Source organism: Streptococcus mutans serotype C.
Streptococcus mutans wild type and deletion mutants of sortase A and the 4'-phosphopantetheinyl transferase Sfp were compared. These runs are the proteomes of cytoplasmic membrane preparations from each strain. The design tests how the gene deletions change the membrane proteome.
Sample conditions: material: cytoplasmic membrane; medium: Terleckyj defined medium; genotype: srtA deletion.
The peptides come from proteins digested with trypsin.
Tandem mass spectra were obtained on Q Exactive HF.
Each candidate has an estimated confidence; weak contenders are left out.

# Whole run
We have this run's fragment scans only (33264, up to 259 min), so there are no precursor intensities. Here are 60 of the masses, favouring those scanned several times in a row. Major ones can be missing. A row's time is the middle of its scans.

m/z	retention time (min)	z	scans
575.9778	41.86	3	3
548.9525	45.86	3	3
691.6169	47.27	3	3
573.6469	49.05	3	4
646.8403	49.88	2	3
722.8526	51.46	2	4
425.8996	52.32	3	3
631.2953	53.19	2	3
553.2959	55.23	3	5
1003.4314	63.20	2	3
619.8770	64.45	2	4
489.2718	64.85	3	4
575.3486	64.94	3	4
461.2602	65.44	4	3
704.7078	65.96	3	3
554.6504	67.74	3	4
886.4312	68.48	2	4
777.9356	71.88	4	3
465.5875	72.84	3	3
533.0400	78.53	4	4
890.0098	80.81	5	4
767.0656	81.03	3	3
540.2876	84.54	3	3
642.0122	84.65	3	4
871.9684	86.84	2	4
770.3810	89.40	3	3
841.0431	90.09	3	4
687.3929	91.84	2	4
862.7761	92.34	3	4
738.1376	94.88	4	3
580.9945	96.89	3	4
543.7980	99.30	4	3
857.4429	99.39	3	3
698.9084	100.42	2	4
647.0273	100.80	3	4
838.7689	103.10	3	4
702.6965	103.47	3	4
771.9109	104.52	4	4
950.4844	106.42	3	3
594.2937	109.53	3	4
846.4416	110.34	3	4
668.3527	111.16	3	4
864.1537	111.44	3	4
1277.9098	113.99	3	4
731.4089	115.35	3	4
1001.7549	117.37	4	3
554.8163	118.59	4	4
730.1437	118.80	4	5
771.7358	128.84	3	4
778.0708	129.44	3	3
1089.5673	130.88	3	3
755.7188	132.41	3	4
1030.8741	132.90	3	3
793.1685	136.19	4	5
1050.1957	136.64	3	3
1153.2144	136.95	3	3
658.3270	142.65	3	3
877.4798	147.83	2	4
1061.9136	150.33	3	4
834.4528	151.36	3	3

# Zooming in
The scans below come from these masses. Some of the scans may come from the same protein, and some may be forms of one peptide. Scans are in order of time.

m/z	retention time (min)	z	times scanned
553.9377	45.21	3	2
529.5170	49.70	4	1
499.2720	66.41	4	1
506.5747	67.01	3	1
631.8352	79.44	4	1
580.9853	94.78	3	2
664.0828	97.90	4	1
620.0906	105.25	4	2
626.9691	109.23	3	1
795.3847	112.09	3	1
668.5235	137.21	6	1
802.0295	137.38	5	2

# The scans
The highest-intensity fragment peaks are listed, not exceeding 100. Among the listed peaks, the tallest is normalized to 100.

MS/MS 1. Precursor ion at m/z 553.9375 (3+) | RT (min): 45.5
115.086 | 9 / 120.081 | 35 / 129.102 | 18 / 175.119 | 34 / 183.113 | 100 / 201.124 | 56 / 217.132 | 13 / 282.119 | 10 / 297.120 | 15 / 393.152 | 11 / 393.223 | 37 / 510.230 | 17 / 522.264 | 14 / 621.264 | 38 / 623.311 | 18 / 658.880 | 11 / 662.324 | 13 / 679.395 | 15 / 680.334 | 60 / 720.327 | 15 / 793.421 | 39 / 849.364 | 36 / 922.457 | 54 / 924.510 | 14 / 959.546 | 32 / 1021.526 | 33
Peptide matches:
1) EVEGSHVEIGTEFAR | 99%
Protein: Ribonuclease Y (rny, Q8DVK7)
Peak annotations: 120.081 is F immonium; 175.119 is y1; 201.124 is a2; 282.119 is int. GSH; 393.223 is y3; 522.264 is y4; 621.264 is b6-H2O; 623.311 is y5; 662.324 is y6-H2O; 680.334 is y6; 720.327 is b7-H2O; 793.421 is y7; 849.364 is b8-H2O; 922.457 is y8; 1021.526 is y9

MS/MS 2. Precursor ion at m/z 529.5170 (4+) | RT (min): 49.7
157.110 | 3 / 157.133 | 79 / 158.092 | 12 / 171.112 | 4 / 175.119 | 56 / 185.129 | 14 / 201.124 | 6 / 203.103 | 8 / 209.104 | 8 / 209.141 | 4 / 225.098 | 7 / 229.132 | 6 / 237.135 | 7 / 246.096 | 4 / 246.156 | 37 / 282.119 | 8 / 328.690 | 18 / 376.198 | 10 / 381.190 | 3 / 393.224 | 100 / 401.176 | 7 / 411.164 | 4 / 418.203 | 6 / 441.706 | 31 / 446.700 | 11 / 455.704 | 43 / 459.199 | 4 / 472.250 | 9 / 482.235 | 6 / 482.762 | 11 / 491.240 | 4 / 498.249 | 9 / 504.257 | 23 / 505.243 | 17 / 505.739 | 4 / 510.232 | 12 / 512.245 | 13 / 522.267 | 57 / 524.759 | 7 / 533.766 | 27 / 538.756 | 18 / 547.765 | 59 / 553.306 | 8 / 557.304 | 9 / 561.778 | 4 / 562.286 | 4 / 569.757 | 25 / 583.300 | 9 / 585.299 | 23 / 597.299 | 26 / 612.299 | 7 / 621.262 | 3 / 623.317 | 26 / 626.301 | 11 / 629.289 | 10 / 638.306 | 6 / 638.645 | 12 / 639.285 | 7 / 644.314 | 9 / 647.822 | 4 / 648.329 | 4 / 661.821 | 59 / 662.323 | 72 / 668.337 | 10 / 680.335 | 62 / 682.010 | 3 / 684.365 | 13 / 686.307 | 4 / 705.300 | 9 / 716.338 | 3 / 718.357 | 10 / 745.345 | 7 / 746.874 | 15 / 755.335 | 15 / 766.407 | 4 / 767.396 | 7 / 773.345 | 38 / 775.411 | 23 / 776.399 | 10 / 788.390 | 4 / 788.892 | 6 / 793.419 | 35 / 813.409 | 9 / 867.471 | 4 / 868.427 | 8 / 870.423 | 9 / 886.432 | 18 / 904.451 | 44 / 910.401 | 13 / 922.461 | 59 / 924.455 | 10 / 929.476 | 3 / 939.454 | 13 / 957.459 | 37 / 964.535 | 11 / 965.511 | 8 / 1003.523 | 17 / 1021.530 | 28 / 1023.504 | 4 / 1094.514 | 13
Compared with scan 1, the neutral mass is about 455.25 Da heavier. Shared peaks include scan 1's y1, y3, y4, y5, y6, y7, y8 and y9.
Peptide matches:
1) AIDREVEGSHVEIGTEFAR | 99%
Protein: Ribonuclease Y (rny, Q8DVK7)
Peak annotations: 157.110 is y1-H2O; 157.133 is a2; 158.092 is y1-NH3; 171.112 is int. IG; 175.119 is y1; 185.129 is b2; 209.141 is int. HV-CO; 225.098 is int. SH; 229.132 is y2-NH3; 237.135 is int. HV; 246.156 is y2; 282.119 is int. GSH; 376.198 is y3-NH3; 381.190 is int. GSHV; 393.224 is y3; 401.176 is int. DRE; 411.164 is int. EGSH; 498.249 is b14 3+; 504.257 is y4-H2O; 505.243 is y4-NH3; 522.267 is y4; 538.756 is b10-H2O 2+; 547.765 is b10 2+; 557.304 is a5; 585.299 is b5; 597.299 is b11 2+; 623.317 is y5; 644.314 is y17 3+; 661.821 is b12 2+; 662.323 is y6-H2O; 680.335 is y6; 682.010 is y18 3+; 684.365 is b6; 718.357 is b13 2+; 746.874 is b14 2+; 775.411 is y7-H2O; 776.399 is y7-NH3; 788.390 is b15-H2O 2+; 788.892 is b15-H2O 2+ M+1; 793.419 is y7; 813.409 is b7; 870.423 is b8; 904.451 is y8-H2O; 922.461 is y8; 939.454 is b9-H2O; 957.459 is b9; 1003.523 is y9-H2O; 1021.530 is y9; 1094.514 is b10

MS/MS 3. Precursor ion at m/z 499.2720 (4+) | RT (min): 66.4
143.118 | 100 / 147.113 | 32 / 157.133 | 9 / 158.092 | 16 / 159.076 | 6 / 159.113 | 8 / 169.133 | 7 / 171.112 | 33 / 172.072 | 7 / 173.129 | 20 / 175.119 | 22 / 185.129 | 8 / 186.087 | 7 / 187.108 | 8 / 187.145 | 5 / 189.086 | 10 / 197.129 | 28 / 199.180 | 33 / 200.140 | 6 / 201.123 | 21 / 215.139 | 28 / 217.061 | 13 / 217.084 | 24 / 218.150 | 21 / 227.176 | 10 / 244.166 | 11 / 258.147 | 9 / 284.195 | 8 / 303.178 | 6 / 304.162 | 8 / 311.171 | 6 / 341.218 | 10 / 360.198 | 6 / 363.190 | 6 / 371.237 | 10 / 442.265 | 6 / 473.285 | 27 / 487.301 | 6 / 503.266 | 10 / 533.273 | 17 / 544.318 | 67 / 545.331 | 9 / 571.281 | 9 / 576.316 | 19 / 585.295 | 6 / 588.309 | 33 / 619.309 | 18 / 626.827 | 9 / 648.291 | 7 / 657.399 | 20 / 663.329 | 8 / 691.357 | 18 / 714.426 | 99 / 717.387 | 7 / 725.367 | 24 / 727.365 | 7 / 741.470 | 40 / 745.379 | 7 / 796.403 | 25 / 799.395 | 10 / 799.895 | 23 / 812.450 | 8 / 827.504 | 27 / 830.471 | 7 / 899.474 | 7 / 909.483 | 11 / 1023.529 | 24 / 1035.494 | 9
Peptide matches:
1) GIILSETEKNLAHDIANR | 99%
Protein: Ribonuclease Y (rny, Q8DVK7)
Peak annotations: 143.118 is a2; 158.092 is y1-NH3; 171.112 is b2; 175.119 is y1; 284.195 is b3; 360.198 is y3; 363.190 is y6 2+; 473.285 is y4; 503.266 is y9-H2O 2+; 533.273 is y14 3+; 571.281 is y5-NH3; 576.316 is y10 2+; 588.309 is y5; 691.357 is y12 2+; 725.367 is y6; 796.403 is y7; 799.395 is y14 2+; 909.483 is y8; 1023.529 is y9

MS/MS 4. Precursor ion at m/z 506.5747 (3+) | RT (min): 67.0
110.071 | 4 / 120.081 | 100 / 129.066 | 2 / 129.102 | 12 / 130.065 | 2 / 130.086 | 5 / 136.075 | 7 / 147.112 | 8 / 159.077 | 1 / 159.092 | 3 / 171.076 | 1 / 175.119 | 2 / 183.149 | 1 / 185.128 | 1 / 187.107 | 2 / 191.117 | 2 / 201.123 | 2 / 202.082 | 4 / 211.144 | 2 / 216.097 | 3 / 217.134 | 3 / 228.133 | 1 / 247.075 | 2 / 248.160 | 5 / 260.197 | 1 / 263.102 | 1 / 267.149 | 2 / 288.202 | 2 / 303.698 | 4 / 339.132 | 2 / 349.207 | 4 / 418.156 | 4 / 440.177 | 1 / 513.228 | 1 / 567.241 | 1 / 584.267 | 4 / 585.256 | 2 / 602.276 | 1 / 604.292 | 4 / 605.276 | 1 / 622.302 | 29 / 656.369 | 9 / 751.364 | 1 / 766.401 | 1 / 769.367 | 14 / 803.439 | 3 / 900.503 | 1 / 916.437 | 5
Peptide matches: none found

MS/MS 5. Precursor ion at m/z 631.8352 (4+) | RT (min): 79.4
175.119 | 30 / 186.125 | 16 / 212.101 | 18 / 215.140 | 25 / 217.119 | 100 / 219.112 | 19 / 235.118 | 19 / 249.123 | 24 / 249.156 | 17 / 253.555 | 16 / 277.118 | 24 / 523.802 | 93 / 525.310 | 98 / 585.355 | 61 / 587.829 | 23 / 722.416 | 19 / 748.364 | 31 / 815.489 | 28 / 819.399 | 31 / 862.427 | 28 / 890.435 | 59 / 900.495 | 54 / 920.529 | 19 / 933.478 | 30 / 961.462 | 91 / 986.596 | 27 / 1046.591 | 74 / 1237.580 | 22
Peptide matches:
1) IREYGEAAAFEIGAPNLHPDLIK | 90%
Protein: Ribonuclease Y (rny, Q8DVK7)
Peak annotations: 212.101 is int. PN; 219.112 is int. AF; 235.118 is int. HP; 249.123 is int. FE-CO; 277.118 is int. FE; 523.802 is y9 2+; 585.355 is y5; 587.829 is y11 2+; 722.416 is y6; 748.364 is b6; 819.399 is b7; 890.435 is b8; 933.478 is a9; 961.462 is b9; 1046.591 is y9; 1237.580 is b11

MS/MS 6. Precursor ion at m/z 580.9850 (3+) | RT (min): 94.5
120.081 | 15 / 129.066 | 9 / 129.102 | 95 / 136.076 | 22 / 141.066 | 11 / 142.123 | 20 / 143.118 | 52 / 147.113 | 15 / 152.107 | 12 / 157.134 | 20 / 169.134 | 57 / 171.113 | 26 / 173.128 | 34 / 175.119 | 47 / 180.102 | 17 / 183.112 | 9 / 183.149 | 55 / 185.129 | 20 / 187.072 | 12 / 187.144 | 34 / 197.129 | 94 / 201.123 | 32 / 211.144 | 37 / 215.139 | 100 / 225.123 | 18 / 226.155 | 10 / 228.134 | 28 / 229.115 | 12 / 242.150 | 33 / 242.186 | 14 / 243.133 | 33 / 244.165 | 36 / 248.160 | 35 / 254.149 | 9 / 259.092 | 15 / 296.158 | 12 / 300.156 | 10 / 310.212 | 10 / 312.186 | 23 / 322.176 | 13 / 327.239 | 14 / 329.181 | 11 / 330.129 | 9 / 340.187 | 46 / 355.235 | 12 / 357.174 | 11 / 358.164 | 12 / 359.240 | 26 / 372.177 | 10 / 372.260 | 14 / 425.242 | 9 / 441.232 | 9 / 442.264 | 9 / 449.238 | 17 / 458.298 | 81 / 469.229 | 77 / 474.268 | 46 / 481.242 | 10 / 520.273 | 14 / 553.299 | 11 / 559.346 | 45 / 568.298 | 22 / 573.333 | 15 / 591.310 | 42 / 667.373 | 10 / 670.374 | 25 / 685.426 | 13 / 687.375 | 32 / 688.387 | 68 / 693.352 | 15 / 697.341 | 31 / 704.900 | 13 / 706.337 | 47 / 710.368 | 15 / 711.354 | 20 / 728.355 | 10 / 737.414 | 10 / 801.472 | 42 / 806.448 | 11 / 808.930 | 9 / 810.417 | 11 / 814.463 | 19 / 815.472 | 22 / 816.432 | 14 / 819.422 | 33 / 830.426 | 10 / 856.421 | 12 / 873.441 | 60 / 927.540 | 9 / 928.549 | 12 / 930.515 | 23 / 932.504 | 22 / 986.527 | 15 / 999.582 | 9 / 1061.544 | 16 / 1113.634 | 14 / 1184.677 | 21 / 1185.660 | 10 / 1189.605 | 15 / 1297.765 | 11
Peptide matches:
1) LAGLLASELGENVDLAR | 90%
Protein: Ribonuclease Y (rny, Q8DVK7)
Peak annotations: 157.134 is a2; 175.119 is y1; 185.129 is b2; 242.150 is b3; 327.239 is a4; 355.235 is b4; 359.240 is y3; 474.268 is y4; 573.333 is y5; 687.375 is y6; 737.414 is b8-H2O; 816.432 is y7; 856.421 is y8-NH3; 873.441 is y8; 986.527 is y9
Probably mixed in: ELPLEEVEIETPITK [z=3] - 147.113 is y1; 243.133 is b2; 248.160 is y2; 340.187 is b3; 458.298 is y4; 559.346 is y5; 688.387 is y6; 711.354 is b6; 801.472 is y7; 930.515 is y8

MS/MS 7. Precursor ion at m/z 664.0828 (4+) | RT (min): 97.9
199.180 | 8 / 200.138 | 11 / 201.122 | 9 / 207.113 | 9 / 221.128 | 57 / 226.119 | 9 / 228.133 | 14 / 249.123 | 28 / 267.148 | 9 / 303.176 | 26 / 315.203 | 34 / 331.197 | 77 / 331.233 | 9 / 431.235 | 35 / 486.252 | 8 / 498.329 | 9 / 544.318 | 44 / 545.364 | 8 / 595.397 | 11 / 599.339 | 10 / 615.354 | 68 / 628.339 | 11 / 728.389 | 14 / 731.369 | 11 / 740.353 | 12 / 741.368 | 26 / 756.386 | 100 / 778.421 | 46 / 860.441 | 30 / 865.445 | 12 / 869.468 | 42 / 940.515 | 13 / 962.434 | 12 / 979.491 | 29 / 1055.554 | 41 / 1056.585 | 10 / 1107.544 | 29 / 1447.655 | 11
Peptide matches:
1) LRDLEEIATSFDGVQNSYALQAGR | 90%
Protein: Ribonuclease Y (rny, Q8DVK7)
Peak annotations: 200.138 is int. VQ-CO; 228.133 is int. VQ; 303.176 is y3; 431.235 is y4; 544.318 is y5; 615.354 is y6; 728.389 is a6; 756.386 is b6; 778.421 is y7; 865.445 is y8; 869.468 is b7; 979.491 is y9; 1107.544 is y10

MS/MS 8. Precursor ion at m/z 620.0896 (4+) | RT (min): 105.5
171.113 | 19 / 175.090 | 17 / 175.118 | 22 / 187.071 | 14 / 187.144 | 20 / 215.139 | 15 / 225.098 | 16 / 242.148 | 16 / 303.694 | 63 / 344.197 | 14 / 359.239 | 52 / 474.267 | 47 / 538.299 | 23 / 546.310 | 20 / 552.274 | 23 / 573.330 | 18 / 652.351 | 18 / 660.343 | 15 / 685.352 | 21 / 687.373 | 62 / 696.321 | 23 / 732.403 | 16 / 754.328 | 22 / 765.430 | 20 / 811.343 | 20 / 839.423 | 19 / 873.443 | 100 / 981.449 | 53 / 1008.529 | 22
Against scan 6, the neutral mass is about 736.40 Da heavier. The peaks in common include that scan's y1, y3, y4, y5, y6 and y8.
Peptide matches:
1) HSVEVGKLAGLLASELGENVDLAR | 90%
Protein: Ribonuclease Y (rny, Q8DVK7)
Peak annotations: 171.113 is int. GL; 175.118 is y1; 187.071 is int. GE; 225.098 is b2; 242.148 is int. LAG; 344.197 is y6 2+; 359.239 is y3; 474.267 is y4; 546.310 is b11 2+; 552.274 is b5; 573.330 is y5; 685.352 is y13-NH3 2+; 687.373 is y6; 873.443 is y8

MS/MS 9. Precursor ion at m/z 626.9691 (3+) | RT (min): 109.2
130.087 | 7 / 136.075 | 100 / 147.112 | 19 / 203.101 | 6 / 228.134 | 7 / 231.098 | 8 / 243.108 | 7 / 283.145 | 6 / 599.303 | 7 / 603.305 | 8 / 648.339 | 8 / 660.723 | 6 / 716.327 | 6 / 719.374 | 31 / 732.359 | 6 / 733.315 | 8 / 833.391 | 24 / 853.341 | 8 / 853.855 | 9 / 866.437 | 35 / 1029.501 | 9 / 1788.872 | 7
Peptide matches:
1) TEATGYGAVYFAEQMLK | 90%
Protein: Glutamate dehydrogenase (gdhA, A0AAX1K488)
Peak annotations: 130.087 is y1-NH3; 136.075 is Y immonium; 147.112 is y1; 203.101 is a2; 228.134 is int. GAV; 231.098 is b2; 648.339 is y5; 719.374 is y6; 733.315 is b8-H2O; 866.437 is y7; 1029.501 is y8

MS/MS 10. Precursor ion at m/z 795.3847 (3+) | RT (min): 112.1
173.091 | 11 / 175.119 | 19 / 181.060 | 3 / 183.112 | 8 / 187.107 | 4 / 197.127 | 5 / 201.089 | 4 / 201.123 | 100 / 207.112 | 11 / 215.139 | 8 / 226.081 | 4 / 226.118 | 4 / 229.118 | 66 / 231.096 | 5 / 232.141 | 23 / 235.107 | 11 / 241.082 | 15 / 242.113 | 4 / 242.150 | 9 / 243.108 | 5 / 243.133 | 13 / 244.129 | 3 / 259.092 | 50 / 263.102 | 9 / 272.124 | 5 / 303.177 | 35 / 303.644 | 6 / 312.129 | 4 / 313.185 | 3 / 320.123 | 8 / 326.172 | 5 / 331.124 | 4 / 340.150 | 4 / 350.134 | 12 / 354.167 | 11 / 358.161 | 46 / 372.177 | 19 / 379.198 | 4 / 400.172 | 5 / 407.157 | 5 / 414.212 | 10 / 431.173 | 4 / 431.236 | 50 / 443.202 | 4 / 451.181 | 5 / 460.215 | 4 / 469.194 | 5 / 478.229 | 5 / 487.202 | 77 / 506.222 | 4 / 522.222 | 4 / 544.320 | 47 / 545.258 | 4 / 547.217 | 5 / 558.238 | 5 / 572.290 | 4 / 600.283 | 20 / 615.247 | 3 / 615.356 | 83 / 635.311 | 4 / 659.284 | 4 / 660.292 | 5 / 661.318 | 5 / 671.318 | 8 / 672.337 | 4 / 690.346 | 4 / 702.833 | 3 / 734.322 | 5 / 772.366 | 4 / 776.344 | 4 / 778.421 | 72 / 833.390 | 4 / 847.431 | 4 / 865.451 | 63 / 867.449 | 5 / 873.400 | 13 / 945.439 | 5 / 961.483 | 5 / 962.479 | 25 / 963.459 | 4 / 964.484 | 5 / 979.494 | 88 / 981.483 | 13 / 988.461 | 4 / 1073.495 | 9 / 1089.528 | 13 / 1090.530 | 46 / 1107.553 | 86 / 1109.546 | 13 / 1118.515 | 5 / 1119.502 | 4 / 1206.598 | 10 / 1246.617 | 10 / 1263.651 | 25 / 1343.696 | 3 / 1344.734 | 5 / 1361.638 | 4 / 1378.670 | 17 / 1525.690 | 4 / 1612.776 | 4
Relative to scan 7, this peptide measures about 269.17 Da lighter. Shared peaks include scan 7's y3, y4, y5, y6, y7, y8, y9 and y10.
Peptide matches:
1) DLEEIATSFDGVQNSYALQAGR | 99%
Protein: Ribonuclease Y (rny, Q8DVK7)
Peak annotations: 173.091 is int. AT; 175.119 is y1; 201.123 is a2; 207.112 is int. SF-CO; 215.139 is int. LE-CO; 229.118 is b2; 231.096 is int. EE-CO; 232.141 is y2; 235.107 is int. SF; 241.082 is int. EE-H2O; 242.150 is int. LQ; 243.108 is int. QN; 243.133 is int. LE; 259.092 is int. EE; 263.102 is int. FD; 272.124 is int. DGV; 303.177 is y3; 313.185 is int. ALQ; 320.123 is int. FDG; 340.150 is b3-H2O; 350.134 is int. SFD; 354.167 is int. LEE-H2O; 358.161 is b3; 372.177 is int. LEE; 407.157 is int. SFDG; 414.212 is y4-NH3; 431.236 is y4; 451.181 is int. TSFD; 469.194 is b4-H2O; 487.202 is b4; 544.320 is y5; 572.290 is a5; 600.283 is b5; 615.356 is y6; 671.318 is b6; 772.366 is b7; 778.421 is y7; 865.451 is y8; 961.483 is y9-H2O; 979.494 is y9; 988.461 is b9-H2O; 1090.530 is y10-NH3; 1107.553 is y10; 1246.617 is y12-NH3; 1263.651 is y12; 1361.638 is y13-NH3; 1378.670 is y13; 1612.776 is y15

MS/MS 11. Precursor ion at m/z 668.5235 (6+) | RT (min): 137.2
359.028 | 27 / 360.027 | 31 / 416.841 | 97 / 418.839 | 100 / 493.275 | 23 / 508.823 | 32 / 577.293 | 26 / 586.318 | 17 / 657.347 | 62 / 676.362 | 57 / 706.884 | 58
Peptide matches:
1) ENPVVINTIASHHGDVEAQSVIAVLVAAADALSSARPGAR | 60%
Protein: Ribonuclease Y (rny, Q8DVK7), if the peptide is right
Peak annotations: 493.275 is y10 2+; 586.318 is y12 2+; 657.347 is y14 2+; 706.884 is y15 2+

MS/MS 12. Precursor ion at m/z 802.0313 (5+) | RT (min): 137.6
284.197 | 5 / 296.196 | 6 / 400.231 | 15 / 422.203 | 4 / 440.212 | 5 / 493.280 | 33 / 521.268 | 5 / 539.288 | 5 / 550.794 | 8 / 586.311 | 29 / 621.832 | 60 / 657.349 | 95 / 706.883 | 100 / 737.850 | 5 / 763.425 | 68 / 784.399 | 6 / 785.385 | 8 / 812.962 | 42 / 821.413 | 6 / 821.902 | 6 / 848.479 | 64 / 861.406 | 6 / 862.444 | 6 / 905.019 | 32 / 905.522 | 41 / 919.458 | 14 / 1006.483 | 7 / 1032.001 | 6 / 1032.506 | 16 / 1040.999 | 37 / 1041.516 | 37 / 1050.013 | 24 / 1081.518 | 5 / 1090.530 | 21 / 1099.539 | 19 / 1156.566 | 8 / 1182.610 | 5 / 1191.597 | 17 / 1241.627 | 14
Peptide matches:
1) ENPVVINTIASHHGDVEAQSVIAVLVAAADALSSARPGAR | 90%
Protein: Ribonuclease Y (rny, Q8DVK7)
Peak annotations: 284.197 is int. VIA; 296.196 is int. PVV; 400.231 is y4; 422.203 is b4-H2O; 440.212 is b4; 493.280 is y10 2+; 521.268 is b5-H2O; 539.288 is b5; 550.794 is y11 2+; 586.311 is y12 2+; 621.832 is y13 2+; 657.349 is y14 2+; 706.883 is y15 2+; 763.425 is y16 2+; 784.399 is y8-NH3; 812.962 is y17 2+; 848.479 is y18 2+; 905.019 is y19 2+; 905.522 is y19 2+ M+1; 1040.999 is b20-H2O 2+; 1050.013 is b20 2+; 1090.530 is b21-H2O 2+; 1099.539 is b21 2+; 1182.610 is b23-H2O 2+; 1191.597 is b23 2+

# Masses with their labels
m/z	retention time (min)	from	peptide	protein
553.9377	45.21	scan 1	EVEGSHVEIGTEFAR	rny
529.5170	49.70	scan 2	AIDREVEGSHVEIGTEFAR	rny
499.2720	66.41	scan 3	GIILSETEKNLAHDIANR	rny
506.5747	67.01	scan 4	unknown	-
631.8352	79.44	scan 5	IREYGEAAAFEIGAPNLHPDLIK	rny
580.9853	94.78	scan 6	LAGLLASELGENVDLAR	rny
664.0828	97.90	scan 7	LRDLEEIATSFDGVQNSYALQAGR	rny
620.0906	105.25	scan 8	HSVEVGKLAGLLASELGENVDLAR	rny
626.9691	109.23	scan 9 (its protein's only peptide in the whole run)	TEATGYGAVYFAEQMLK	gdhA (rests on one peptide)
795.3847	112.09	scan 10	DLEEIATSFDGVQNSYALQAGR	rny
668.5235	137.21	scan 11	ENPVVINTIASHHGDVEAQSVIAVLVAAADALSSARPGAR (uncertain)	rny, if the peptide is right
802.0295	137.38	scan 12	ENPVVINTIASHHGDVEAQSVIAVLVAAADALSSARPGAR	rny

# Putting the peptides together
- Scans 1, 2, 3, 5, 6, 7, 8, 10 and 12: 9 peptides of Ribonuclease Y (rny, Q8DVK7). These scans cover residues 172-189, 314-336, 354-377, 388-406, 410-449 and 460-483 of its 535 residues. Scan 11 may belong here too.